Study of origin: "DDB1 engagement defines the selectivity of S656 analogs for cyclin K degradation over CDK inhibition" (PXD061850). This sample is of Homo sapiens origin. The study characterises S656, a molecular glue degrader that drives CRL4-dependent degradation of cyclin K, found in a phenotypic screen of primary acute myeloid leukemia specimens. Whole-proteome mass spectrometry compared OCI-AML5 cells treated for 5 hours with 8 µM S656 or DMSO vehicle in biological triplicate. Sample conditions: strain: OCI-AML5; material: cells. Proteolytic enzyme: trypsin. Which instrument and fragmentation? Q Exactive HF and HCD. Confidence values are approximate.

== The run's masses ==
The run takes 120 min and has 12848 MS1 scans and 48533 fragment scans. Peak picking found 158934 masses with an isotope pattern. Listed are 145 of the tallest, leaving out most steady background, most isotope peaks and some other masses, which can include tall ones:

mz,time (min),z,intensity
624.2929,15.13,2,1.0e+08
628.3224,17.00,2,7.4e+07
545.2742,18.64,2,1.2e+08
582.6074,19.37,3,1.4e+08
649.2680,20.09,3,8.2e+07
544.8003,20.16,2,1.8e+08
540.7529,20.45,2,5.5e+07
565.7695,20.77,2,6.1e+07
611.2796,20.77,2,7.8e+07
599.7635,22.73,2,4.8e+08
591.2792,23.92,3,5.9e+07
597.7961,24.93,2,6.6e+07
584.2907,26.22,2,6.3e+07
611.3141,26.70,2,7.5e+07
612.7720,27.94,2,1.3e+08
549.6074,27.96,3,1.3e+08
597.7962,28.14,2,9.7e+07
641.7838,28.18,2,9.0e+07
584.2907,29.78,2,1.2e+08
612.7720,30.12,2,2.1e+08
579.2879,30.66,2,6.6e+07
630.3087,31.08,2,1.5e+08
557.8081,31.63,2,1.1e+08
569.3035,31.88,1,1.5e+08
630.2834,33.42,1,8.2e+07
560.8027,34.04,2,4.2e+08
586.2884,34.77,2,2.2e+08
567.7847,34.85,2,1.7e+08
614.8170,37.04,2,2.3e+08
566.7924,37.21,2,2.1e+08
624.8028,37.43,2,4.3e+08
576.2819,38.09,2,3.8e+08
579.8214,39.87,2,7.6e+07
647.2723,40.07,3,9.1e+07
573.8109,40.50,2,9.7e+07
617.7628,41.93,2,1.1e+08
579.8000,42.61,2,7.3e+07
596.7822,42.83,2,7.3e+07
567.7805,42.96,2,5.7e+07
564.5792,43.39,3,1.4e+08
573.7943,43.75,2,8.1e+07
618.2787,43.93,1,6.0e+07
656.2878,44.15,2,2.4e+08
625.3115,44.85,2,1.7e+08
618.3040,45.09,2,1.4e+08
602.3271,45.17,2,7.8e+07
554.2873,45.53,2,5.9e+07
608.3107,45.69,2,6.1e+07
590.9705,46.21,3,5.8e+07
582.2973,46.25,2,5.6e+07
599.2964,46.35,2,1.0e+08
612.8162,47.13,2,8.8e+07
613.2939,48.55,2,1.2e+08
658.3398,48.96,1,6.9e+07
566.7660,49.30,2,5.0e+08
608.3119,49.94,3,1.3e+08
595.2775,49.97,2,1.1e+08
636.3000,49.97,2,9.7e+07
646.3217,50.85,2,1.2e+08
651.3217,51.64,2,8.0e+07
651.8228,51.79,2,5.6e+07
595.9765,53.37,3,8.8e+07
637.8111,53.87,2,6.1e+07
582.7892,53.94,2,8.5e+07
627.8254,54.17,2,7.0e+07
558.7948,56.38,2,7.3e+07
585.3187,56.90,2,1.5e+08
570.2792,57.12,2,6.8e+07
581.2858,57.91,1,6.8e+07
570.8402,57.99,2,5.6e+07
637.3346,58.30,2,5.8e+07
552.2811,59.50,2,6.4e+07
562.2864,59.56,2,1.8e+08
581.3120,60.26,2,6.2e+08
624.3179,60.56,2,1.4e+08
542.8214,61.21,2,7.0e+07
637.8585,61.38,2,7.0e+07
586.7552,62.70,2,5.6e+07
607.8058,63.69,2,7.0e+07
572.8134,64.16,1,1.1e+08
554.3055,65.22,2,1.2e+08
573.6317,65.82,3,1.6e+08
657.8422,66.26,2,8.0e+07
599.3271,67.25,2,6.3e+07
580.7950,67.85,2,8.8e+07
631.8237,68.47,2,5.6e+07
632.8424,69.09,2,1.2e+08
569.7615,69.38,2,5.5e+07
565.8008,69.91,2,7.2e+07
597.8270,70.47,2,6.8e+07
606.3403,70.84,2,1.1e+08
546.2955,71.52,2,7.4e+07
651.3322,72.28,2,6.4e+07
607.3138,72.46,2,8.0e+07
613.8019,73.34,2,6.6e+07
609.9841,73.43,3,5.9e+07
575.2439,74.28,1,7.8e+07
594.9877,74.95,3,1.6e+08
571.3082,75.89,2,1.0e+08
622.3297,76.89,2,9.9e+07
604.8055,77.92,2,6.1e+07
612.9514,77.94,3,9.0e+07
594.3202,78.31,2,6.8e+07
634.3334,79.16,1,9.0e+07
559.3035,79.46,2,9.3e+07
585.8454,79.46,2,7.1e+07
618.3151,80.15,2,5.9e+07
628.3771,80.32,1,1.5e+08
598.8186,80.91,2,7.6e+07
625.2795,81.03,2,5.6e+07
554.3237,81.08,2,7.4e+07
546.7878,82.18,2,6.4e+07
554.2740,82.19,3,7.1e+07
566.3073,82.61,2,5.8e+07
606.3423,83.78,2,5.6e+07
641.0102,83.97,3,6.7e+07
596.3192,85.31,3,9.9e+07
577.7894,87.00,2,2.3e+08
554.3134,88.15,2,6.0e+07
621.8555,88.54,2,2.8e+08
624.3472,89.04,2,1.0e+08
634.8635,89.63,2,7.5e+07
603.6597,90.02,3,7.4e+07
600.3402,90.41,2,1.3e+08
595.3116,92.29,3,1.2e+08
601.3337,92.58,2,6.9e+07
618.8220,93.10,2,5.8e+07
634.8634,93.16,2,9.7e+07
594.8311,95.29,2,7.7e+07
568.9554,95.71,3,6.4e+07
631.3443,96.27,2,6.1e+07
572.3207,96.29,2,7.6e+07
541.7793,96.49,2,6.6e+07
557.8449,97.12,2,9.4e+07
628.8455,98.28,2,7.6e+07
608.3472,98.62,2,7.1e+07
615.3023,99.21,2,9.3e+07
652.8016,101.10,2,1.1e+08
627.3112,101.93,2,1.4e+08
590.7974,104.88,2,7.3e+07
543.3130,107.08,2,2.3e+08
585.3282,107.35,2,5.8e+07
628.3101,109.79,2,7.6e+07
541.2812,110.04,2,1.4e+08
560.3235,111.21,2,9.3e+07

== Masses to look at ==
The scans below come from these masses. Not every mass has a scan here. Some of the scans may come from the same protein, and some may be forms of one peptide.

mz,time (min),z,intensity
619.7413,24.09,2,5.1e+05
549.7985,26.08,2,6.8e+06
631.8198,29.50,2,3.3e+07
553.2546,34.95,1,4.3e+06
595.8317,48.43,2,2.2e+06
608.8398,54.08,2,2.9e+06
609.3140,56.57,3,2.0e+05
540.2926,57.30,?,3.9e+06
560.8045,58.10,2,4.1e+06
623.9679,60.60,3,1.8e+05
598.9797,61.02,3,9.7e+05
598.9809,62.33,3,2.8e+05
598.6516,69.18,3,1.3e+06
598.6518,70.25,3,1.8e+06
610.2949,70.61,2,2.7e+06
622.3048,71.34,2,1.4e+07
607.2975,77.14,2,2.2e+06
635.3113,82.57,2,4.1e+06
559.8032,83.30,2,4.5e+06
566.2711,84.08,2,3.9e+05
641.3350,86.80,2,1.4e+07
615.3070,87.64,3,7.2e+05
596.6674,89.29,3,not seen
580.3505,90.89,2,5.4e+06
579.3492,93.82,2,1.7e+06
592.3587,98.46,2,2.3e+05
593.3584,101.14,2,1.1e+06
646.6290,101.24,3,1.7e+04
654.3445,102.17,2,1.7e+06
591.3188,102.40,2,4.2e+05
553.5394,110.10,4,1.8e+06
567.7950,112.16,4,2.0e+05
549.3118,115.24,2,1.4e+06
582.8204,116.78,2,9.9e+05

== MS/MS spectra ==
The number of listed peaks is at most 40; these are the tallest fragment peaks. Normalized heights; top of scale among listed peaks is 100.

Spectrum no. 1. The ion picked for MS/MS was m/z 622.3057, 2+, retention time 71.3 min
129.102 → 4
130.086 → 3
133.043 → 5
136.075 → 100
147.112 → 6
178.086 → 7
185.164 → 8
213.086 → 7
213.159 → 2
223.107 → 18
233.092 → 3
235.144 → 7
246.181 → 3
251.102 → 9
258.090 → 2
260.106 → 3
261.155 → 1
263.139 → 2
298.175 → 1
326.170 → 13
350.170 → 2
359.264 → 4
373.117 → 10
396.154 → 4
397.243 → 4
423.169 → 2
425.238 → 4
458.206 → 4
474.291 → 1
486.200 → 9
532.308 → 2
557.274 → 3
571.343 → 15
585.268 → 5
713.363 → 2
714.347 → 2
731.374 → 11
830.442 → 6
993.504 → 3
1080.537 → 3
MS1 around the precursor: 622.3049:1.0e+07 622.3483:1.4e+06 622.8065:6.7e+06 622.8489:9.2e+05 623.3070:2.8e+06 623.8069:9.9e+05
Fragment matches: y1 at 147.11 | y2 at 246.18 | y3 at 359.26 | y4 at 474.29 | y5 at 571.34 | y6 at 731.37 | y7 at 830.44 | y8 at 993.50 | y9 at 1080.54 | b2 at 251.10 | y1-H2O at 129.10 | y1-NH3 at 130.09 | y6-H2O at 713.36 | y6-NH3 at 714.35 | b2-H2O at 233.09 | b3-H2O at 396.15 | a2 at 223.11 | int LV-CO at 185.16 | int PD at 213.09 | int LV at 213.16 | int YV-CO at 235.14 | int C(cam)P at 258.09 | int VC(cam) at 260.11 | int YV at 263.14 | int PDL at 326.17 | int SYV at 350.17 | int C(cam)PD at 373.12 | int YVC(cam) at 423.17 | int PDLV at 425.24 | int C(cam)PDL at 486.20 | immonium C(cam) at 133.04 | immonium Y at 136.08
Sequences that fit: {"YSYVC(cam)PDLVK": 0.99}
Protein: Actin-related protein 3 (ACTR3, P61158)

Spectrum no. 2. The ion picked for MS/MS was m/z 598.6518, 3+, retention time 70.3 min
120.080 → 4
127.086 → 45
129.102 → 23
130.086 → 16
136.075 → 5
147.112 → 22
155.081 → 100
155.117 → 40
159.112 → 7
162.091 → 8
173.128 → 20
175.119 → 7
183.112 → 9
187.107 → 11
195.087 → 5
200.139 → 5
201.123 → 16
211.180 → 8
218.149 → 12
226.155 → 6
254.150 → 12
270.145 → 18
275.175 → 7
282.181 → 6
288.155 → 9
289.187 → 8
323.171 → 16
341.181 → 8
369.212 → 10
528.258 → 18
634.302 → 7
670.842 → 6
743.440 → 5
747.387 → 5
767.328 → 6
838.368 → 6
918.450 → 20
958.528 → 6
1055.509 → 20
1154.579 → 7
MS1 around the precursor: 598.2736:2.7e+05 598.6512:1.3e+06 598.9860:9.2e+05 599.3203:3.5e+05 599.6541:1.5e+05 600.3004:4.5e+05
Fragment matches: y1 at 147.11 | y2 at 218.15 | y3 at 289.19 | y6 at 634.30 | y7 at 747.39 | y9 at 918.45 | y10 at 1055.51 | y10^2 at 528.26 | y11 at 1154.58 | y13^2 at 670.84 | b2 at 155.08 | b3 at 254.15 | b4 at 341.18 | y1-H2O at 129.10 | y1-NH3 at 130.09 | y2-H2O at 200.14 | y2-NH3 at 201.12 | b4-H2O at 323.17 | a2 at 127.09 | a3 at 226.16 | int VS-CO at 159.11 | int VS at 187.11 | int HG at 195.09 | int SIS-H2O at 270.15 | int SIS at 288.16
Sequences that fit: {"(+26)-AGVSISVVHGNLSEEAAK": 0.90}
Protein: Oxygen-dependent coproporphyrinogen-III oxidase, mitochondrial (CPOX, P36551)

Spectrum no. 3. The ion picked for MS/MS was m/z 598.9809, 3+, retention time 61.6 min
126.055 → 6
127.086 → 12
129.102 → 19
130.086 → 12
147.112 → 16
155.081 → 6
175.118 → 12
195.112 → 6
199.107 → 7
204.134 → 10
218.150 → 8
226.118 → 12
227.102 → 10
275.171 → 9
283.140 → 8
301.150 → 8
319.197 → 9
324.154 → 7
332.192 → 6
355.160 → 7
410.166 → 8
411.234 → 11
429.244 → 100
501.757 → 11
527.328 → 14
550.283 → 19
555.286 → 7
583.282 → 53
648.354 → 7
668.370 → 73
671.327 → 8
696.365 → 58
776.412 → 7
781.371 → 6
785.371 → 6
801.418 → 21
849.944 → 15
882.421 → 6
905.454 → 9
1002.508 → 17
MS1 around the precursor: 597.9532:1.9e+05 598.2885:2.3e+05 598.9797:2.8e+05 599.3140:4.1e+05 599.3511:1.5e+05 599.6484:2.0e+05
Fragment matches: y1 at 147.11 | y2 at 218.15 | y3 at 319.20 | y6 at 648.35 | y7 at 776.41 | y8 at 905.45 | y9 at 1002.51 | y9^2 at 501.76 | y10^2 at 550.28 | b5 at 583.28 | b6 at 696.37 | y1-H2O at 129.10 | y1-NH3 at 130.09 | b3-NH3 at 410.17 | b5-H2O^2 at 283.14 | a5 at 555.29 | a6 at 668.37 | int PPE at 324.15 | int PEQ at 355.16
Sequences that fit: {"(+26)-DREVGIPPEQSLETAK": 0.85}
Protein: Actin-related protein 3 (ACTR3, P61158)

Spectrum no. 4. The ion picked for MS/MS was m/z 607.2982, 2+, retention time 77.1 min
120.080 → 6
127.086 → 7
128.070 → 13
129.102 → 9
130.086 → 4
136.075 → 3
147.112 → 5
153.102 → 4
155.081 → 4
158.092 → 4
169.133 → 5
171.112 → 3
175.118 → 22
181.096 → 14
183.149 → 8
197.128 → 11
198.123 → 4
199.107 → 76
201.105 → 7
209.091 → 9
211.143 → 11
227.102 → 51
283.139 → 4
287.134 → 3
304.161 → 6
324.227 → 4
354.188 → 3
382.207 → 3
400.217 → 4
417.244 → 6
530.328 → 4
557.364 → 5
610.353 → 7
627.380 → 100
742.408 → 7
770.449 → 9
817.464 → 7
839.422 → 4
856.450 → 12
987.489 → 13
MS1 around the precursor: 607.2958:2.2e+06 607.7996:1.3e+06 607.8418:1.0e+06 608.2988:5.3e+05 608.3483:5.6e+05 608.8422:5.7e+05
Fragment matches: y1 at 175.12 | y2 at 304.16 | y3 at 417.24 | y4 at 530.33 | y5 at 627.38 | y6 at 742.41 | y7 at 856.45 | y8 at 987.49 | b2 at 227.10 | y1-NH3 at 158.09 | y2-NH3 at 287.13 | y3-NH3 at 400.22 | y5-NH3 at 610.35 | y7-NH3 at 839.42 | b2-H2O at 209.09 | a1 at 128.07 | a2 at 199.11 | int PL-CO at 183.15 | int PL at 211.14 | int PLL at 324.23
Sequences that fit: {"(+26)-EAMNDPLLER": 0.90}
Protein: ATP-dependent RNA helicase DHX15 (DHX15, O43143)

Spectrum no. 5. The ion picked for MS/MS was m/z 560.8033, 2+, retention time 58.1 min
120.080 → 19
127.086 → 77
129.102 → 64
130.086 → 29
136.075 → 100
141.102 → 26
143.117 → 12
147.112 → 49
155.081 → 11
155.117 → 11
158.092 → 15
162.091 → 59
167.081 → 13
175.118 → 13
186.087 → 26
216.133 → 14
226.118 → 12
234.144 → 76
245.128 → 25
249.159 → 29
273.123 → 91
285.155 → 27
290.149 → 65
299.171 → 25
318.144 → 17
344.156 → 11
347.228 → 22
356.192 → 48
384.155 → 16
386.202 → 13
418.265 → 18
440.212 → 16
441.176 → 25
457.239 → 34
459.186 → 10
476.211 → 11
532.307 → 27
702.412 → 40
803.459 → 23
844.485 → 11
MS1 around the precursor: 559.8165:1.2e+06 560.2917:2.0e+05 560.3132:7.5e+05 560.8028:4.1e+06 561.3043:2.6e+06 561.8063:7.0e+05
Fragment matches: y1 at 147.11 | y2 at 234.14 | y3 at 347.23 | y4 at 418.27 | y5 at 532.31 | y7 at 702.41 | y8 at 803.46 | b1 at 155.08 | b2 at 318.14 | b4 at 476.21 | y1-H2O at 129.10 | y1-NH3 at 130.09 | y2-H2O at 216.13 | b4-NH3 at 459.19 | a1 at 127.09 | a2 at 290.15 | int NA-CO at 158.09 | int NA at 186.09 | int GIN at 285.16 | int INA at 299.17 | int GINA at 356.19 | int TGIN at 386.20 | immonium Y at 136.08
Sequences that fit: {"(+26)-QYTGINAISK": 0.90}
Protein: Actin-related protein 3 (ACTR3, P61158)

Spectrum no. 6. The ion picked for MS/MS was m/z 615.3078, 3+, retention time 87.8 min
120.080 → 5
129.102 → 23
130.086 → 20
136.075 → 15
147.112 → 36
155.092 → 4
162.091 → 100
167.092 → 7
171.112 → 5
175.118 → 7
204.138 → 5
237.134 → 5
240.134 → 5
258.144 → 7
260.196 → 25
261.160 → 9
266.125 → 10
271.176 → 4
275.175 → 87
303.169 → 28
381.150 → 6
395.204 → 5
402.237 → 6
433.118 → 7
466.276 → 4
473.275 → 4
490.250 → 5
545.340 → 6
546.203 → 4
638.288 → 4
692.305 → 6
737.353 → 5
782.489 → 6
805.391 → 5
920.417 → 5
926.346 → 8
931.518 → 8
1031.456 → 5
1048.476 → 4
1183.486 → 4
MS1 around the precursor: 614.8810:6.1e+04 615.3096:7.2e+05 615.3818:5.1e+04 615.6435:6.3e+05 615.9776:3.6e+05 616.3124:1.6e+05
Fragment matches: y1 at 147.11 | y2 at 260.20 | y4 at 490.25 | y6 at 692.31 | y7 at 805.39 | y8 at 920.42 | y9 at 1048.48 | b2 at 303.17 | b3 at 402.24 | b4 at 473.28 | y1-H2O at 129.10 | y1-NH3 at 130.09 | y9-NH3 at 1031.46 | a2 at 275.18 | int VA at 171.11 | int VH at 237.13 | int VAS-H2O at 240.13 | int VAS at 258.14 | int HQ at 266.13 | int HQD at 381.15 | int ASVH at 395.20 | int SDDD at 433.12 | immonium Y at 136.08
Sequences that fit: {"(+26)-IYVASVHQDLSDDDIK": 0.90}
Protein: Poly(U)-binding-splicing factor PUF60 (PUF60, Q9UHX1)

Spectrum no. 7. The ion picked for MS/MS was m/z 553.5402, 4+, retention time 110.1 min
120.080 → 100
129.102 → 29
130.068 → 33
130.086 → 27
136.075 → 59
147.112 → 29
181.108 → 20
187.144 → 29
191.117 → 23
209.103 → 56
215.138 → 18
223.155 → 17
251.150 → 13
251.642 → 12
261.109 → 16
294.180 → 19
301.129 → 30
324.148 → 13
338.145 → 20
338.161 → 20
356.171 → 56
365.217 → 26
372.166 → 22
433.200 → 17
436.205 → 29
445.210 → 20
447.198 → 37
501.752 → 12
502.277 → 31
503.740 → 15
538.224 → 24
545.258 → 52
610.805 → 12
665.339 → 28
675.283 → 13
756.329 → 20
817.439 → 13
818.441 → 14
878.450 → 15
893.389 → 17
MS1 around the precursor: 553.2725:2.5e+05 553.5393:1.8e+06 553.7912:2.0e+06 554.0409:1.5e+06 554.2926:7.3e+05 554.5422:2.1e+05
Fragment matches: y1 at 147.11 | y2 at 294.18 | y3 at 365.22 | y4 at 502.28 | y4^2 at 251.64 | y5 at 665.34 | y7 at 878.45 | b3 at 356.17 | b7 at 756.33 | b8 at 893.39 | b8^2 at 447.20 | b9^2 at 503.74 | b11^2 at 610.81 | y1-H2O at 129.10 | y1-NH3 at 130.09 | b3-H2O at 338.16 | b10-H2O^2 at 545.26 | a2 at 191.12 | int AH-CO at 181.11 | int LT-CO at 187.14 | int AH at 209.10 | int LT at 215.14 | int HI-CO at 223.16 | int HI at 251.15 | int YH at 301.13 | int YHA at 372.17 | immonium F at 120.08 | immonium Y at 136.08
Sequences that fit: {"FAHIDGDHLTLLNVYHAFK": 0.99}
Protein: ATP-dependent RNA helicase DHX15 (DHX15, O43143)

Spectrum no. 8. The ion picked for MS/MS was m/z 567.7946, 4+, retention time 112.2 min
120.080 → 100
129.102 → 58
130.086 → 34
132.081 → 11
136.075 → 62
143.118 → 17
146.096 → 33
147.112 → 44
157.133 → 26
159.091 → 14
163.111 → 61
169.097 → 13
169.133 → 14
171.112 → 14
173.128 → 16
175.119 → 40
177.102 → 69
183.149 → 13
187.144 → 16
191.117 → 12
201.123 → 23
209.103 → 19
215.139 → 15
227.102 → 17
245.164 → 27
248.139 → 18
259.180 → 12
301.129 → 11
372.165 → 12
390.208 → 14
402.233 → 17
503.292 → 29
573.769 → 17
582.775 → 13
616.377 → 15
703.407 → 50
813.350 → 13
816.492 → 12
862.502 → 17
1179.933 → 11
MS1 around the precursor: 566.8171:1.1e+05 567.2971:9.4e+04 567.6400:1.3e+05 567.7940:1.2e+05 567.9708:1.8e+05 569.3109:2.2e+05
Fragment matches: y1 at 147.11 | b7 at 813.35 | b10^2 at 582.78 | y1-H2O at 129.10 | y1-NH3 at 130.09 | b10-H2O^2 at 573.77 | a2 at 191.12 | int YHA at 372.17 | immonium F at 120.08 | immonium Y at 136.08
Sequences that fit: {"FAH(cam)IDGDHLTLLNVYHAFK": 0.20, "(cam)-FAHIDGDHLTLLNVYHAFK": 0.10}
Protein: ATP-dependent RNA helicase DHX15 (DHX15, O43143), if the peptide is right

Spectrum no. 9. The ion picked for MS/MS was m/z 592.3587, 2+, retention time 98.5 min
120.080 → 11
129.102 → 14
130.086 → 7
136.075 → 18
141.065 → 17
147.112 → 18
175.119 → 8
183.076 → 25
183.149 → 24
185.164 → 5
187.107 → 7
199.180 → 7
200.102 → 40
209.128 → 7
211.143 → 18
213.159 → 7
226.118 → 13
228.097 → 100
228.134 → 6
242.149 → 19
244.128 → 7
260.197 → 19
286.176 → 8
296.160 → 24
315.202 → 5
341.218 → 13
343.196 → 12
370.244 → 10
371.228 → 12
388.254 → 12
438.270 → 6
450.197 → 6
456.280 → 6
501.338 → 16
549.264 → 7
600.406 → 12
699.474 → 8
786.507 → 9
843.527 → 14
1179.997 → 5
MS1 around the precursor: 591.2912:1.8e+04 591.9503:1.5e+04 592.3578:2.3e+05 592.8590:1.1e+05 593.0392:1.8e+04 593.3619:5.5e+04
Fragment matches: y1 at 147.11 | y2 at 260.20 | y3 at 388.25 | y4 at 501.34 | y5 at 600.41 | y6 at 699.47 | y7 at 786.51 | y8 at 843.53 | b2 at 228.10 | y1-H2O at 129.10 | y1-NH3 at 130.09 | y3-H2O at 370.24 | y3-NH3 at 371.23 | a2 at 200.10 | int VL-CO at 185.16 | int SV at 187.11 | int VL at 213.16 | int GSV-H2O at 226.12 | int NL at 228.13 | int LQ at 242.15 | int GSV at 244.13 | int SVV at 286.18 | int VLQ at 341.22 | int GSVV at 343.20
Sequences that fit: {"(+26)-SNLGSVVLQLK": 0.85}
Protein: ATP-dependent RNA helicase DHX15 (DHX15, O43143)

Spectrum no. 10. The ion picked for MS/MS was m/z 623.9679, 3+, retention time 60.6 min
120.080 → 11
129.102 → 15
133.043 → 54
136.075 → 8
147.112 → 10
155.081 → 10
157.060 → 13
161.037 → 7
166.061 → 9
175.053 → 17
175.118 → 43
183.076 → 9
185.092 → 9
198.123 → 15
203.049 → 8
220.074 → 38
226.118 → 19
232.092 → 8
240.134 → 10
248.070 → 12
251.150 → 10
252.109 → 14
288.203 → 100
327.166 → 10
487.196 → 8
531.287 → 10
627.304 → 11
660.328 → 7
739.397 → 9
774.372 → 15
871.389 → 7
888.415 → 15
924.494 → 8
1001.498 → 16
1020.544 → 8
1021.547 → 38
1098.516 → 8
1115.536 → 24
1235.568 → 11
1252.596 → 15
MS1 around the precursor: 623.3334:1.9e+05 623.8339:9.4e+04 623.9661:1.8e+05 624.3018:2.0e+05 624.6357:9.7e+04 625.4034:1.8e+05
Fragment matches: y1 at 175.12 | y2 at 288.20 | y4 at 531.29 | y5 at 660.33 | y6 at 774.37 | y7 at 888.42 | y8 at 1001.50 | y9 at 1115.54 | y10 at 1252.60 | b2 at 248.07 | y7-NH3 at 871.39 | y9-NH3 at 1098.52 | y10-NH3 at 1235.57 | b5-H2O at 487.20 | a1 at 133.04 | a2 at 220.07 | int SGS at 232.09 | int IH at 251.15 | int HN at 252.11
Sequences that fit: {"C(cam)SGSIIHNLNNEQDIR": 0.99}
Protein: NADH-ubiquinone oxidoreductase chain 5 (MT-ND5, P03915)

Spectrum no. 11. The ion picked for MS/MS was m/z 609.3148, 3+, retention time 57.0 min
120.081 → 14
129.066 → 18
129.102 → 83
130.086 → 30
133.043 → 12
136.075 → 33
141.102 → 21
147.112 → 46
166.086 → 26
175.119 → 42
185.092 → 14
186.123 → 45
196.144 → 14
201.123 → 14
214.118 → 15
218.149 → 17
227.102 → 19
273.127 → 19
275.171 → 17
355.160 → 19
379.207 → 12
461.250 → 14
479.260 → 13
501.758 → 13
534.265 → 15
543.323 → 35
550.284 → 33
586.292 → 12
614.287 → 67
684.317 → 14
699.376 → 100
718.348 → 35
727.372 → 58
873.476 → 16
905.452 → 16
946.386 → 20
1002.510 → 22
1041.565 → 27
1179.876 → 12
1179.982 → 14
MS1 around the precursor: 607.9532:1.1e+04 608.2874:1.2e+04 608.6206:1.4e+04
Fragment matches: y1 at 147.11 | y2 at 218.15 | y8 at 905.45 | y9 at 1002.51 | y9^2 at 501.76 | y10^2 at 550.28 | b5 at 614.29 | b6 at 727.37 | y1-H2O at 129.10 | y1-NH3 at 130.09 | y2-NH3 at 201.12 | a5 at 586.29 | a6 at 699.38 | int PEQ at 355.16 | int PEQSLE at 684.32
Sequences that fit: {"(cam)-DREVGIPPEQSLETAK": 0.30}
Protein: Actin-related protein 3 (ACTR3, P61158), if the peptide is right

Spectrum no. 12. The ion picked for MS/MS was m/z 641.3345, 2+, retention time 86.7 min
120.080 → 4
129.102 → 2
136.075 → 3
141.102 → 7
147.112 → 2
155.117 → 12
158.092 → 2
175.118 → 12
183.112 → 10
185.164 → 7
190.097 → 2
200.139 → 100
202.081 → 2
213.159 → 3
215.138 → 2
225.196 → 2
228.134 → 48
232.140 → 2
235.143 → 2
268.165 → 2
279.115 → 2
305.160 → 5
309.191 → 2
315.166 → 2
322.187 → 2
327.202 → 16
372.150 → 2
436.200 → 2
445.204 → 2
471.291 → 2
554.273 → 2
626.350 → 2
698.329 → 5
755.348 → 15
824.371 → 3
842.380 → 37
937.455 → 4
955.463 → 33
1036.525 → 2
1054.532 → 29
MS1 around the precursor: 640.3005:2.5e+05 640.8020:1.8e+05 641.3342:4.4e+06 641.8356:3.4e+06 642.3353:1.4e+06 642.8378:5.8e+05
Fragment matches: y1 at 175.12 | y2 at 322.19 | y4 at 554.27 | y6 at 698.33 | y7 at 755.35 | y8 at 842.38 | y9 at 955.46 | y10 at 1054.53 | b2 at 228.13 | b3 at 327.20 | y1-NH3 at 158.09 | y2-NH3 at 305.16 | y3-NH3 at 436.20 | y8-H2O at 824.37 | y9-H2O at 937.46 | y10-H2O at 1036.53 | b3-H2O at 309.19 | a2 at 200.14 | int IV-CO at 185.16 | int SGG at 202.08 | int IV at 213.16 | int MF at 279.12 | int LSGG at 315.17 | immonium F at 120.08
Sequences that fit: {"NIVLSGGSTMFR": 0.99}
Protein: Actin-related protein 3 (ACTR3, P61158)

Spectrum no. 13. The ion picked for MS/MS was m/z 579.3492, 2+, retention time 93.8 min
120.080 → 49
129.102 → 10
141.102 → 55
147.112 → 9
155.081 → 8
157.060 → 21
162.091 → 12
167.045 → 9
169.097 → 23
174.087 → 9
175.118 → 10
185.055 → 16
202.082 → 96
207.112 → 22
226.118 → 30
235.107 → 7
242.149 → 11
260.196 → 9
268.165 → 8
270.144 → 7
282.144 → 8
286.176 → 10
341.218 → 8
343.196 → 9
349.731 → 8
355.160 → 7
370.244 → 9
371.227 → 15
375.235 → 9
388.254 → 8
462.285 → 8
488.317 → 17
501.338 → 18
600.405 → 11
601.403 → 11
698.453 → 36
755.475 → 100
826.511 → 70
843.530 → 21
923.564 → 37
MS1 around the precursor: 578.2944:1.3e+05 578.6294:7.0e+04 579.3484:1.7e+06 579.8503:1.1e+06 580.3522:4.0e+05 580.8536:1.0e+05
Compared with scan 9, the neutral mass is about 26.02 Da lighter. Recurring here: scan 9's y1, y2, y3, y4, y5 and y8. Moved by the same mass: scan 9's b2 to 202.08.
Fragment matches: y1 at 147.11 | y2 at 260.20 | y3 at 388.25 | y4 at 501.34 | y5 at 600.41 | y8 at 843.53 | b2 at 202.08 | y1-H2O at 129.10 | y3-H2O at 370.24 | y3-NH3 at 371.23 | b2-NH3 at 185.06 | b4-NH3 at 355.16 | a2 at 174.09 | int SVV-H2O at 268.17 | int SVV at 286.18 | int VLQ at 341.22 | int GSVV at 343.20
Sequences that fit: {"SNLGSVVLQLK": 0.99}
Protein: ATP-dependent RNA helicase DHX15 (DHX15, O43143)
Probable co-eluting peptide: FSPAGPILSIR, charge 2, m/z 579.34; its peaks: y1 at 175.12 | b2 at 235.11 | y3 at 375.24 | y4 at 488.32 | y5 at 601.40 | y6 at 698.45 | y7 at 755.48 | y8 at 826.51 | y9 at 923.56

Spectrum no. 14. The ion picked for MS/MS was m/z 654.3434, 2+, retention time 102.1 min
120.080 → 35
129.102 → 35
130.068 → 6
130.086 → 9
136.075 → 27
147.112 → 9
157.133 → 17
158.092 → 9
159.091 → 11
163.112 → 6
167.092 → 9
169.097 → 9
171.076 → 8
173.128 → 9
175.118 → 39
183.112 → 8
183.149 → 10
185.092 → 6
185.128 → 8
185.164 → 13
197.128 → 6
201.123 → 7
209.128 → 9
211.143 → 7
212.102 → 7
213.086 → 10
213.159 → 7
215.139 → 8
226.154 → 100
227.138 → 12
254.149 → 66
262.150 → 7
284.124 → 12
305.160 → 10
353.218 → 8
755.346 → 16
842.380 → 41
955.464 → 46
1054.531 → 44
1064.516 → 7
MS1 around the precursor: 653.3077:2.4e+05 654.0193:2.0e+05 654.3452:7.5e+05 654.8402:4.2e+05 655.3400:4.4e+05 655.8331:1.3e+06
Fragment matches: y1 at 175.12 | y7 at 755.35 | y8 at 842.38 | y9 at 955.46 | y10 at 1054.53 | b2 at 254.15 | b3 at 353.22 | y1-NH3 at 158.09 | y2-NH3 at 305.16 | a2 at 226.15 | int LS-CO at 173.13 | int LS-H2O at 183.11 | int IV-CO at 185.16 | int LS at 201.12 | int IV at 213.16 | immonium F at 120.08
Sequences that fit: {"(+26)-NIVLSGGSTMFR": 0.35}
Protein: Actin-related protein 3 (ACTR3, P61158), if the peptide is right

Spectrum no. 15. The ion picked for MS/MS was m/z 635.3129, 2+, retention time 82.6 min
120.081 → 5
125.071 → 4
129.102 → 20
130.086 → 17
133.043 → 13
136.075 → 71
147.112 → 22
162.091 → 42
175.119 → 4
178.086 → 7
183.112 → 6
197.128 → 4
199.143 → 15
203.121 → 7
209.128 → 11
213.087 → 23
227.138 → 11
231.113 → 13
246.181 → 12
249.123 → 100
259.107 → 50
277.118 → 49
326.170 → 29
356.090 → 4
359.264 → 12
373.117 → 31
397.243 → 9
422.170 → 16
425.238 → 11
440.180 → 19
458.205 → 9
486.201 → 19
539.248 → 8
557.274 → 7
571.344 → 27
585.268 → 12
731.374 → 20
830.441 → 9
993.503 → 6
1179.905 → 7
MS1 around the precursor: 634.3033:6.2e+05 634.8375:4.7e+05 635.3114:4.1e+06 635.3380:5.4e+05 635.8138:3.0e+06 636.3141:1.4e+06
Relative to scan 1, the neutral mass is about 26.01 Da heavier. The peaks in common include that scan's y1, y2, y3, y5, y6, y7 and y8. Moved by the same mass: that scan's b2 to 277.12.
Fragment matches: y1 at 147.11 | y2 at 246.18 | y3 at 359.26 | y5 at 571.34 | y6 at 731.37 | y7 at 830.44 | y8 at 993.50 | b2 at 277.12 | b3 at 440.18 | b4 at 539.25 | y1-H2O at 129.10 | y1-NH3 at 130.09 | b2-H2O at 259.11 | b3-H2O at 422.17 | a1 at 162.09 | a2 at 249.12 | int PD at 213.09 | int PDL at 326.17 | int C(cam)PD at 373.12 | int PDLV at 425.24 | int C(cam)PDL at 486.20 | immonium C(cam) at 133.04 | immonium Y at 136.08
Sequences that fit: {"(+26)-YSYVC(cam)PDLVK": 0.85}
Protein: Actin-related protein 3 (ACTR3, P61158)

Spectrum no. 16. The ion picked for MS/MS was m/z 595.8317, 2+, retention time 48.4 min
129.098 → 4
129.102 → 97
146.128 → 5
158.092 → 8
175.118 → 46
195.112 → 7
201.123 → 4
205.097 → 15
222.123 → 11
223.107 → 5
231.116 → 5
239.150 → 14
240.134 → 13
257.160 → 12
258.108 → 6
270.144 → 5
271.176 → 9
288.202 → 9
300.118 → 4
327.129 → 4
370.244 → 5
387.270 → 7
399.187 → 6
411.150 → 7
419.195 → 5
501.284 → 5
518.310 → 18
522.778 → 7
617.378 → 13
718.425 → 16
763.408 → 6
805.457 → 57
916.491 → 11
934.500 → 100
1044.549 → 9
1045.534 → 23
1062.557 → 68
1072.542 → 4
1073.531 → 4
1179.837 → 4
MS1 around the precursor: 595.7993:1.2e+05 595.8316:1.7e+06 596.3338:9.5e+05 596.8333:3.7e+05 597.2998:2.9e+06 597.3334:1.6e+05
Fragment matches: y1 at 175.12 | y2 at 288.20 | y3 at 387.27 | y4 at 518.31 | y5 at 617.38 | y6 at 718.43 | y7 at 805.46 | y8 at 934.50 | y9 at 1062.56 | b2 at 257.16 | y1-NH3 at 158.09 | y2-NH3 at 271.18 | y3-NH3 at 370.24 | y4-NH3 at 501.28 | y8-H2O at 916.49 | y9-H2O at 1044.55 | y9-NH3 at 1045.53 | y9-H2O^2 at 522.78 | b2-H2O at 239.15 | b2-NH3 at 240.13 | int TV at 201.12 | int VM at 231.12 | int QE at 258.11 | int STVM at 419.20
Sequences that fit: {"KQESTVMVLR": 0.99}
Protein: Poly(U)-binding-splicing factor PUF60 (PUF60, Q9UHX1)

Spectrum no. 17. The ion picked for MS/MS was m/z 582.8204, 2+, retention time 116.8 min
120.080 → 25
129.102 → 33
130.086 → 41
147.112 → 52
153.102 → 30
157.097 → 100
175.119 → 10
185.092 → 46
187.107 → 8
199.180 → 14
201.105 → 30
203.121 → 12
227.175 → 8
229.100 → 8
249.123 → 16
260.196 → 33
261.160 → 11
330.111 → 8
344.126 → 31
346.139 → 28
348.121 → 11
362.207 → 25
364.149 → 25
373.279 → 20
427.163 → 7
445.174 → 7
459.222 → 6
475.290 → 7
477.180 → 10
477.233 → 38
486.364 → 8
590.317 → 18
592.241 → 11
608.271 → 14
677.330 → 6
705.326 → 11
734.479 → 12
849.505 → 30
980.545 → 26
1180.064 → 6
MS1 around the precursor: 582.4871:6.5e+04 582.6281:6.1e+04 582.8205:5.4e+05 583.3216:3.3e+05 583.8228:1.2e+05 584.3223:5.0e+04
Fragment matches: y1 at 147.11 | y2 at 260.20 | y3 at 373.28 | y4 at 486.36 | y6 at 734.48 | y7 at 849.51 | y8 at 980.55 | b2 at 185.09 | y1-H2O at 129.10 | y1-NH3 at 130.09 | a2 at 157.10 | int LL-CO at 199.18 | int PM-CO at 201.11 | int LL at 227.18 | int PM at 229.10 | int TF at 249.12 | int FL at 261.16 | int MDT-H2O at 330.11 | int PMD at 344.13 | int DTF-H2O at 346.14 | int MDT at 348.12 | int TFL at 362.21 | int DTF at 364.15 | int PMDT at 445.17 | int TFLL at 475.29 | int DTFL at 477.23 | int PMDTF at 592.24 | int PMDTFL at 705.33 | immonium F at 120.08
Sequences that fit: {"SPMDTFLLIK": 0.99}
Protein: Leukocyte immunoglobulin-like receptor subfamily B member 4 (LILRB4, Q8NHJ6)

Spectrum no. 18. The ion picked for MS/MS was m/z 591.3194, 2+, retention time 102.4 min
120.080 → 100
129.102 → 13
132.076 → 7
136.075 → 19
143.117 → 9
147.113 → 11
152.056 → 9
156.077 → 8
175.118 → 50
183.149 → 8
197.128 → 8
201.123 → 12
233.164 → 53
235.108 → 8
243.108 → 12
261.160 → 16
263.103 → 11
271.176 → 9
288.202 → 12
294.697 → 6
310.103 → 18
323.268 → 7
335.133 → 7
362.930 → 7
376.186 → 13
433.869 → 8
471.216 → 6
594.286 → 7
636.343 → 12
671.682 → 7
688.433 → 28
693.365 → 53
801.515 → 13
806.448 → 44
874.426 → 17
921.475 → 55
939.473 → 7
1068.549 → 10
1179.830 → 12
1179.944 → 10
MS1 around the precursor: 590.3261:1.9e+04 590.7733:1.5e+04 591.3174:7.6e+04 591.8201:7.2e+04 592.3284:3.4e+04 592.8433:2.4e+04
Fragment matches: y1 at 175.12 | y2 at 288.20 | y5 at 636.34 | y6 at 693.37 | y7 at 806.45 | y8 at 921.48 | y9 at 1068.55 | b2 at 261.16 | b3 at 376.19 | y2-NH3 at 271.18 | a2 at 233.16 | int FD-CO at 235.11 | int GGQ at 243.11 | int FD at 263.10 | immonium F at 120.08 | immonium Y at 136.08
Sequences that fit: {"LFDLGGQYLR": 0.99}
Protein: Poly(U)-binding-splicing factor PUF60 (PUF60, Q9UHX1)

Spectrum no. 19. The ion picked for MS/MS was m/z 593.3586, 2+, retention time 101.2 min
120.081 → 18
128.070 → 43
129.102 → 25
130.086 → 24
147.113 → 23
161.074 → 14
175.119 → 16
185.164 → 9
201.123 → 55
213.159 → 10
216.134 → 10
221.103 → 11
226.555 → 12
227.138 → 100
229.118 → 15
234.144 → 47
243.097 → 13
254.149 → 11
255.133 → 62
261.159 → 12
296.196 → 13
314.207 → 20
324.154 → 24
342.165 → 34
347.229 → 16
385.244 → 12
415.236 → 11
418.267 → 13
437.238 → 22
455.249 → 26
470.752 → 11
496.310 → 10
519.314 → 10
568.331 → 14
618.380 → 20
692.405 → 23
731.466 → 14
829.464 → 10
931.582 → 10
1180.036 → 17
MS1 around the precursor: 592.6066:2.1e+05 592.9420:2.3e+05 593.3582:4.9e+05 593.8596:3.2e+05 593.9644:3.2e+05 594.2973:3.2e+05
Fragment matches: y1 at 147.11 | y2 at 234.14 | y3 at 347.23 | y4 at 418.27 | y5 at 519.31 | y6 at 618.38 | y7 at 731.47 | y9 at 931.58 | b2 at 255.13 | b3 at 342.17 | b4 at 455.25 | b5 at 568.33 | y1-H2O at 129.10 | y1-NH3 at 130.09 | y2-H2O at 216.13 | b3-H2O at 324.15 | b4-H2O at 437.24 | a2 at 227.14 | int LV-CO at 185.16 | int SL at 201.12 | int LV at 213.16 | int SLL-H2O at 296.20 | int SLL at 314.21 | int LVTA at 385.24
Sequences that fit: {"(+26)-VESLLVTAISK": 0.90}
Protein: ATP-dependent RNA helicase DHX15 (DHX15, O43143)

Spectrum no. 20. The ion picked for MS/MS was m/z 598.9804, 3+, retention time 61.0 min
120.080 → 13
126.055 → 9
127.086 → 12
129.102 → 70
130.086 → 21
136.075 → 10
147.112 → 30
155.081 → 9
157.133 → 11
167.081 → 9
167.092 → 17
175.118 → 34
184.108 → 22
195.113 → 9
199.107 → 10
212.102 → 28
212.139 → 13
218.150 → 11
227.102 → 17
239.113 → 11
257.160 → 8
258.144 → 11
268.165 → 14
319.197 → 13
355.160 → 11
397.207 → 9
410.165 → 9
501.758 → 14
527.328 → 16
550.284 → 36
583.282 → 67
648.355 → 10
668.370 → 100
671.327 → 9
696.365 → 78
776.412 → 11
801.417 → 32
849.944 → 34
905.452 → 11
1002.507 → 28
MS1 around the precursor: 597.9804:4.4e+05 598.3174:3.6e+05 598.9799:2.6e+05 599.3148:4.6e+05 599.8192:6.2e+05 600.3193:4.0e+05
The same precursor as scan 3. The peaks in common include scan 3's y2, y3, y6, y7, y8, y9, y9^2 and y10^2.
Fragment matches: y1 at 147.11 | y2 at 218.15 | y3 at 319.20 | y6 at 648.36 | y7 at 776.41 | y8 at 905.45 | y9 at 1002.51 | y9^2 at 501.76 | y10^2 at 550.28 | b5 at 583.28 | b6 at 696.37 | y1-H2O at 129.10 | y1-NH3 at 130.09 | b3-NH3 at 410.17 | a6 at 668.37 | int GIP at 268.17 | int PEQ at 355.16
Sequences that fit: {"(+26)-DREVGIPPEQSLETAK": 0.85}
Protein: Actin-related protein 3 (ACTR3, P61158)

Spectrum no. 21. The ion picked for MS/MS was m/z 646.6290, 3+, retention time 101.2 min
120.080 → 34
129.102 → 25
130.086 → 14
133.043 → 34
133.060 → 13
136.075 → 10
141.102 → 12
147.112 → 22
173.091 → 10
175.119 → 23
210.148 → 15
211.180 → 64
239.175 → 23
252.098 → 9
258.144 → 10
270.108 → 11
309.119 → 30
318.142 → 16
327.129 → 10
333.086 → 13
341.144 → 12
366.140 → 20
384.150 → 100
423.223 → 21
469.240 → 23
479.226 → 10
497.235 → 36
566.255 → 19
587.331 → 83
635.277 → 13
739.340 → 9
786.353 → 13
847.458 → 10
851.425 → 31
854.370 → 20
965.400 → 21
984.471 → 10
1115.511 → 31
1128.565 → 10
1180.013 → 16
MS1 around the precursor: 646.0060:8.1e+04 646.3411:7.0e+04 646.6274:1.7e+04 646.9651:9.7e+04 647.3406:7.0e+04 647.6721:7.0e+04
Fragment matches: y1 at 147.11 | y3 at 423.22 | y6 at 739.34 | y7 at 854.37 | b3 at 270.11 | b4 at 327.13 | b5 at 384.15 | b6 at 497.24 | y1-H2O at 129.10 | y1-NH3 at 130.09 | y2-H2O at 258.14 | y8-NH3 at 965.40 | b3-H2O at 252.10 | b4-H2O at 309.12 | b5-H2O at 366.14 | b6-H2O at 479.23 | b7-H2O at 566.26 | a6 at 469.24 | int DGC(cam) at 333.09 | immonium F at 120.08 | immonium C(cam) at 133.04
Sequences that fit: {"(+26)-EGGGGISC(cam)VLQDGC(cam)VFEK": 0.35}
Protein: Oxygen-dependent coproporphyrinogen-III oxidase, mitochondrial (CPOX, P36551), if the peptide is right

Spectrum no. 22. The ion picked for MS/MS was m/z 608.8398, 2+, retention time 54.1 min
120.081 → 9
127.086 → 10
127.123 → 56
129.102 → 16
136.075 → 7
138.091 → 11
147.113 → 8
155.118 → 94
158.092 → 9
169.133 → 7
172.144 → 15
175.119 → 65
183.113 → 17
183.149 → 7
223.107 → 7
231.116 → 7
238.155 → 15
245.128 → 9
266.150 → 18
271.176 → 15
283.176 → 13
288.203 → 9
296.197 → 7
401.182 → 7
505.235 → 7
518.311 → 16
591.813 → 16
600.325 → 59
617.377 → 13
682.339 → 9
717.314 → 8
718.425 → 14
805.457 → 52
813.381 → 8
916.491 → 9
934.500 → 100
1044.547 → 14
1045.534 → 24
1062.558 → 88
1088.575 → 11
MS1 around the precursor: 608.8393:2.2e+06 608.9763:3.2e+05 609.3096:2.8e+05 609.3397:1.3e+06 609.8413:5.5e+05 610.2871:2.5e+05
Relative to scan 16, the neutral mass is about 26.02 Da heavier. Recurring here: scan 16's y1, y2, y4, y5, y6, y7, y8 and y9. Moved by the same mass: that scan's b2 to 283.18.
Fragment matches: y1 at 175.12 | y2 at 288.20 | y4 at 518.31 | y5 at 617.38 | y6 at 718.43 | y7 at 805.46 | y8 at 934.50 | y9 at 1062.56 | b1 at 155.12 | b2 at 283.18 | y1-NH3 at 158.09 | y2-NH3 at 271.18 | y8-H2O at 916.49 | y9-H2O at 1044.55 | y9-NH3 at 1045.53 | b2-NH3 at 266.15 | b6-NH3 at 682.34 | b7-NH3 at 813.38 | a1 at 127.12 | prec-NH3^2 at 600.33 | int VM at 231.12
Sequences that fit: {"(+26)-KQESTVMVLR": 0.90}
Protein: Poly(U)-binding-splicing factor PUF60 (PUF60, Q9UHX1)

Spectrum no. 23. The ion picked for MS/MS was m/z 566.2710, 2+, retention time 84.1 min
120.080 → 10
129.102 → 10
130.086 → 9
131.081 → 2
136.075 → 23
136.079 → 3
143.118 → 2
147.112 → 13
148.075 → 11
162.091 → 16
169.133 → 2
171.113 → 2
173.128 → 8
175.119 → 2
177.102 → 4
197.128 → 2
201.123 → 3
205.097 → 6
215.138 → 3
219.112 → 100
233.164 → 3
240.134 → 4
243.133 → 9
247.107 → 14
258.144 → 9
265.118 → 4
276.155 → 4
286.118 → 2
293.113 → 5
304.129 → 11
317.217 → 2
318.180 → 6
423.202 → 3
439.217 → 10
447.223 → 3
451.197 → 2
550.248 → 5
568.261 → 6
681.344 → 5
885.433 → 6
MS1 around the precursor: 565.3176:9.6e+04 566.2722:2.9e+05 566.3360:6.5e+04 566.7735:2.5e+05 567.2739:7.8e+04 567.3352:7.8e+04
Fragment matches: y1 at 147.11 | y2 at 276.16 | y3 at 439.22 | y4 at 568.26 | y5 at 681.34 | y7 at 885.43 | b2 at 247.11 | b3 at 304.13 | b4 at 451.20 | y1-H2O at 129.10 | y1-NH3 at 130.09 | y2-H2O at 258.14 | y4-H2O at 550.25 | b3-H2O at 286.12 | a2 at 219.11 | a4 at 423.20 | int GF-CO at 177.10 | int GF at 205.10 | int IE-CO at 215.14 | int IE at 243.13 | int EY-CO at 265.12 | int EY at 293.11 | int GFI at 318.18 | int GFIE at 447.22 | immonium F at 120.08 | immonium Y at 136.08
Sequences that fit: {"(+26)-GYGFIEYEK": 0.85}
Protein: Poly(U)-binding-splicing factor PUF60 (PUF60, Q9UHX1)

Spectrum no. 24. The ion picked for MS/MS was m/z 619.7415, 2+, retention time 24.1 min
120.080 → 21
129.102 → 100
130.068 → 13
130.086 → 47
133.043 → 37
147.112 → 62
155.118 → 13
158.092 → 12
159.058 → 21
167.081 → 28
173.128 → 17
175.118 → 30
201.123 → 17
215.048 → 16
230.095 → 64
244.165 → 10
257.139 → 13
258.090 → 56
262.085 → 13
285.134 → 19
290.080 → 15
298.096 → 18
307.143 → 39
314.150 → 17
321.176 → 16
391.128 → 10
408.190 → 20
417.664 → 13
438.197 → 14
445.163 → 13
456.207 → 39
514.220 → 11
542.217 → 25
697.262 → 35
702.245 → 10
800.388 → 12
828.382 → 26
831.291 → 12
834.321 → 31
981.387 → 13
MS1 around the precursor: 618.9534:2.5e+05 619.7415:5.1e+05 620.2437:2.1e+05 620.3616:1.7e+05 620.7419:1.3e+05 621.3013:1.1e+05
Fragment matches: y1 at 147.11 | y2 at 307.14 | y3 at 408.19 | y5 at 697.26 | y6 at 834.32 | y6^2 at 417.66 | y7 at 981.39 | b2 at 258.09 | b4 at 542.22 | b5 at 702.25 | b6 at 831.29 | y1-H2O at 129.10 | y1-NH3 at 130.09 | a2 at 230.10 | a4 at 514.22 | int FH-CO at 257.14 | int TC(cam) at 262.09 | int FH at 285.13 | int C(cam)E at 290.08 | int HC(cam) at 298.10 | int C(cam)ET at 391.13 | int C(cam)FH at 445.16 | immonium F at 120.08 | immonium C(cam) at 133.04
Sequences that fit: {"(+26)-AC(cam)FHC(cam)ETC(cam)K": 0.90}
Protein: LIM and SH3 domain protein 1 (LASP1, Q14847)

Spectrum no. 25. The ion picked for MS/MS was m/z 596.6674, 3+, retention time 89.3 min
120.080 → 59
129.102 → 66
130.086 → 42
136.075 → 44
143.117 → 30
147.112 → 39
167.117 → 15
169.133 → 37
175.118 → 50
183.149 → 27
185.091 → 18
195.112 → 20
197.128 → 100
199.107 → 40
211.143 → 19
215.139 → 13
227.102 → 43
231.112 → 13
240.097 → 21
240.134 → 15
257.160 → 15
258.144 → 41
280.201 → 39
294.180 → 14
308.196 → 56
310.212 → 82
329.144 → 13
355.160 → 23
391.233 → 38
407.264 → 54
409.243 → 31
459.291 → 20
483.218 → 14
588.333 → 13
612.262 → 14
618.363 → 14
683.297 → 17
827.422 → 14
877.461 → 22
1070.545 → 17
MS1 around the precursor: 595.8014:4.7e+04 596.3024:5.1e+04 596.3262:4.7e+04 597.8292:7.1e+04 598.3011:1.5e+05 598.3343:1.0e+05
Fragment matches: y1 at 147.11 | y4 at 459.29 | y5 at 588.33 | y9 at 1070.55 | b2 at 197.13 | b3 at 310.21 | b4 at 407.26 | y1-H2O at 129.10 | y1-NH3 at 130.09 | y2-H2O at 257.16 | y2-NH3 at 258.14 | y7-NH3 at 827.42 | a2 at 169.13 | int LPP at 308.20 | int QEA at 329.14 | int PEQ at 355.16 | int PPLT at 409.24 | int PEQQ at 483.22 | int PEQQE at 612.26 | int PEQQEA at 683.30
Sequences that fit: {"(+26)-LGLPPLTPEQQEALQK": 0.40}
Protein: Poly(U)-binding-splicing factor PUF60 (PUF60, Q9UHX1), if the peptide is right

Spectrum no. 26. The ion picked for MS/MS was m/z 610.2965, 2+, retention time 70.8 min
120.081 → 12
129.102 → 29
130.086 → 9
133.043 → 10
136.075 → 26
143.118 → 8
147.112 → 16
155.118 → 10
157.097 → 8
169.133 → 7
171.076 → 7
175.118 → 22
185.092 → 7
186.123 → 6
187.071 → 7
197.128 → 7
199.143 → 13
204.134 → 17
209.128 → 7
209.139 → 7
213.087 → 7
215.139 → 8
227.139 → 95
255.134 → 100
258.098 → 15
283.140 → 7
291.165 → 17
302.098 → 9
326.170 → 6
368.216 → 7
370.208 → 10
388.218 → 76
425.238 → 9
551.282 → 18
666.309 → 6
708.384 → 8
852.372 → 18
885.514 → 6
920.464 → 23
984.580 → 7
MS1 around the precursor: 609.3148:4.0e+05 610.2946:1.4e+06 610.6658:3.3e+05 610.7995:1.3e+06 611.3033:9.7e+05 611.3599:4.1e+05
Fragment matches: y1 at 147.11 | y2 at 204.13 | y3 at 291.17 | y4 at 388.22 | y5 at 551.28 | y6 at 666.31 | y8 at 852.37 | b2 at 255.13 | b3 at 368.22 | b4 at 425.24 | y1-H2O at 129.10 | y1-NH3 at 130.09 | y2-H2O at 186.12 | y4-H2O at 370.21 | a2 at 227.14 | int PS-CO at 157.10 | int PS at 185.09 | int GE at 187.07 | int GED at 302.10 | immonium Y at 136.08
Sequences that fit: {"(+26)-LDLGEDYPSGK": 0.90}
Protein: ATP-dependent RNA helicase DHX15 (DHX15, O43143)

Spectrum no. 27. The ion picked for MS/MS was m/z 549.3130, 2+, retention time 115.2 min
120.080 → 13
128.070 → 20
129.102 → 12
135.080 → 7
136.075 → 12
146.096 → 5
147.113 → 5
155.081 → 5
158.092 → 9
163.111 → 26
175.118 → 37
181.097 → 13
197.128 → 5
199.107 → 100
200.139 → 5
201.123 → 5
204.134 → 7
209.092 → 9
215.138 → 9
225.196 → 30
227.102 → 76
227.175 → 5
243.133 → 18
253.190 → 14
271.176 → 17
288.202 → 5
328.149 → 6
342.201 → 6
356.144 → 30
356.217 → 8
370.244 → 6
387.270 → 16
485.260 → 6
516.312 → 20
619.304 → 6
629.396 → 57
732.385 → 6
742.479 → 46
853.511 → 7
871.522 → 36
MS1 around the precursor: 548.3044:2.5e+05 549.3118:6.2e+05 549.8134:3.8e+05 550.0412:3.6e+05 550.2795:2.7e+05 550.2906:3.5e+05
Fragment matches: y1 at 175.12 | y2 at 288.20 | y3 at 387.27 | y4 at 516.31 | y5 at 629.40 | y6 at 742.48 | y7 at 871.52 | b2 at 227.10 | b3 at 356.14 | y1-NH3 at 158.09 | y2-NH3 at 271.18 | y3-NH3 at 370.24 | y7-H2O at 853.51 | b2-H2O at 209.09 | a1 at 128.07 | a2 at 199.11 | a3 at 328.15 | int EI-CO at 215.14 | int IL at 227.18 | int EI at 243.13 | int LEV at 342.20 | int EIL at 356.22 | int EILE at 485.26
Sequences that fit: {"(+26)-EAEILEVLR": 0.90}
Protein: Oxygen-dependent coproporphyrinogen-III oxidase, mitochondrial (CPOX, P36551)

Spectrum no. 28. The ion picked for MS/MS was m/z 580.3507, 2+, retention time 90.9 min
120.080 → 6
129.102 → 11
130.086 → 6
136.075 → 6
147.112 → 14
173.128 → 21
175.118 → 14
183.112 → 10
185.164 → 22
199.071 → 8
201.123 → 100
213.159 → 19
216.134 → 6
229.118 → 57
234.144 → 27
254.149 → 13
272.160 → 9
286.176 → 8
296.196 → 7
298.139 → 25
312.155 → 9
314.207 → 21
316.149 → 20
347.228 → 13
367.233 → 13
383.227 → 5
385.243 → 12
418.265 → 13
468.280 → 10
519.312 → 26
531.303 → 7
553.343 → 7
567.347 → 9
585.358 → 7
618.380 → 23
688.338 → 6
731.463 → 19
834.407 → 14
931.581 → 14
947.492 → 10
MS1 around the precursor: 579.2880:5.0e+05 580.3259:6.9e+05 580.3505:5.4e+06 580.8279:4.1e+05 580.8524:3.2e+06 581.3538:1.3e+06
Against scan 19, this peptide measures about 26.02 Da lighter. The peaks in common include scan 19's y1, y2, y3, y4, y5, y6, y7 and y9. Moved by the same mass: that scan's b2 to 229.12, b3 to 316.15.
Fragment matches: y1 at 147.11 | y2 at 234.14 | y3 at 347.23 | y4 at 418.27 | y5 at 519.31 | y6 at 618.38 | y7 at 731.46 | y9 at 931.58 | b2 at 229.12 | b3 at 316.15 | y1-H2O at 129.10 | y1-NH3 at 130.09 | y2-H2O at 216.13 | b3-H2O at 298.14 | a2 at 201.12 | int LV-CO at 185.16 | int LV at 213.16 | int VTA-H2O at 254.15 | int VTA at 272.16 | int TAI at 286.18 | int SLL-H2O at 296.20 | int SLL at 314.21 | int LVTA at 385.24
Sequences that fit: {"VESLLVTAISK": 0.99}
Protein: ATP-dependent RNA helicase DHX15 (DHX15, O43143)

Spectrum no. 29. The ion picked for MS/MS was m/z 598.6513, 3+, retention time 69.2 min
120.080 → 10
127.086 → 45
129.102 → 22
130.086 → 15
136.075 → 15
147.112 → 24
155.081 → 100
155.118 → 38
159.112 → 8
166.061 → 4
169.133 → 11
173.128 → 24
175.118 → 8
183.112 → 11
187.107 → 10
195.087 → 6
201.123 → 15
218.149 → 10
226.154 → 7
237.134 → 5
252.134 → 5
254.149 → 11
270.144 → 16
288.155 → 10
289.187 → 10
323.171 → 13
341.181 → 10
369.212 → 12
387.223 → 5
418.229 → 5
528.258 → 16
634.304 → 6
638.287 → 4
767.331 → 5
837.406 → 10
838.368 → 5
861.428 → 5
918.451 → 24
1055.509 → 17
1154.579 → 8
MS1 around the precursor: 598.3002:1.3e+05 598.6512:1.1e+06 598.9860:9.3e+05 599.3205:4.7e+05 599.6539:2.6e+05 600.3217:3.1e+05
The same precursor as scan 2. The peaks in common include scan 2's y1, y2, y3, y6, y9, y10, y10^2 and y11.
Fragment matches: y1 at 147.11 | y2 at 218.15 | y3 at 289.19 | y4 at 418.23 | y6 at 634.30 | y8 at 861.43 | y9 at 918.45 | y10 at 1055.51 | y10^2 at 528.26 | y11 at 1154.58 | b2 at 155.08 | b3 at 254.15 | b4 at 341.18 | y1-H2O at 129.10 | y1-NH3 at 130.09 | y2-NH3 at 201.12 | b4-H2O at 323.17 | a2 at 127.09 | a3 at 226.15 | int VS-CO at 159.11 | int VS at 187.11 | int HG at 195.09 | int VH at 237.13 | int SIS-H2O at 270.14 | int SIS at 288.16 | int VSIS at 387.22
Sequences that fit: {"(+26)-AGVSISVVHGNLSEEAAK": 0.90}
Protein: Oxygen-dependent coproporphyrinogen-III oxidase, mitochondrial (CPOX, P36551)

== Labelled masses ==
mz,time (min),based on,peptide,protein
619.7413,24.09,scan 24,(+26)-AC(cam)FHC(cam)ETC(cam)K,LASP1
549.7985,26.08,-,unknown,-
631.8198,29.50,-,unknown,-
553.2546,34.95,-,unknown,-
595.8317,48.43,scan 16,KQESTVMVLR,PUF60
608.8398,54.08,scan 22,(+26)-KQESTVMVLR,PUF60
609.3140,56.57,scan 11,(cam)-DREVGIPPEQSLETAK (only a guess),"ACTR3, if the peptide is right"
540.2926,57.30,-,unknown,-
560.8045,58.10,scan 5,(+26)-QYTGINAISK,ACTR3
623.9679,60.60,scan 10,C(cam)SGSIIHNLNNEQDIR,MT-ND5
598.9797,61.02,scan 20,(+26)-DREVGIPPEQSLETAK,ACTR3
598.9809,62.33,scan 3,(+26)-DREVGIPPEQSLETAK,ACTR3
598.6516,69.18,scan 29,(+26)-AGVSISVVHGNLSEEAAK,CPOX
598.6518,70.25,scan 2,(+26)-AGVSISVVHGNLSEEAAK,CPOX
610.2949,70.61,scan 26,(+26)-LDLGEDYPSGK,DHX15
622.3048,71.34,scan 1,YSYVC(cam)PDLVK,ACTR3
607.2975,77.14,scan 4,(+26)-EAMNDPLLER,DHX15
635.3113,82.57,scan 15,(+26)-YSYVC(cam)PDLVK,ACTR3
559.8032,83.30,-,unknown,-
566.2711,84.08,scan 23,(+26)-GYGFIEYEK,PUF60
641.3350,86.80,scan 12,NIVLSGGSTMFR,ACTR3
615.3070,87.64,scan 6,(+26)-IYVASVHQDLSDDDIK,PUF60
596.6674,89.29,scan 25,(+26)-LGLPPLTPEQQEALQK (only a guess),"PUF60, if the peptide is right"
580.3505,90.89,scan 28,VESLLVTAISK,DHX15
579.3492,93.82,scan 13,SNLGSVVLQLK,DHX15
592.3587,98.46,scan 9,(+26)-SNLGSVVLQLK,DHX15
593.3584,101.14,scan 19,(+26)-VESLLVTAISK,DHX15
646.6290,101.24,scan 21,(+26)-EGGGGISC(cam)VLQDGC(cam)VFEK (only a guess),"CPOX, if the peptide is right"
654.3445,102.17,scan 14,(+26)-NIVLSGGSTMFR (only a guess),"ACTR3, if the peptide is right"
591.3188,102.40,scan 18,LFDLGGQYLR,PUF60
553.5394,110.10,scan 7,FAHIDGDHLTLLNVYHAFK,DHX15
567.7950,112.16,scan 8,FAH(cam)IDGDHLTLLNVYHAFK (only a guess),"DHX15, if the peptide is right"
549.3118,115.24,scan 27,(+26)-EAEILEVLR,CPOX
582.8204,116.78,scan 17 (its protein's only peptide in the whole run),SPMDTFLLIK,LILRB4 (rests on one peptide)

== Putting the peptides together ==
- Scans 1, 3, 5, 12, 15 and 20: 4 peptides of Actin-related protein 3 (ACTR3, P61158). These scans cover residues 210-225, 231-240, 255-264 and 318-329 of its 418 residues. Scans 11 and 14 may belong here too.
- Scans 2, 27 and 29: 2 peptides of Oxygen-dependent coproporphyrinogen-III oxidase, mitochondrial (CPOX, P36551). These scans cover residues 203-220 and 439-447 of its 454 residues. Scan 21 may belong here too.
- Scans 4, 7, 9, 13, 19, 26 and 28: 5 peptides of ATP-dependent RNA helicase DHX15 (DHX15, O43143). These scans cover residues 7-17, 244-253, 453-463, 505-515 and 617-635 of its 795 residues. Scan 8 may belong here too.
- Scans 6, 16, 18, 22 and 23: 4 peptides of Poly(U)-binding-splicing factor PUF60 (PUF60, Q9UHX1). These scans cover residues 228-243, 268-276, 289-298 and 458-467 of its 559 residues. Scan 25 may belong here too.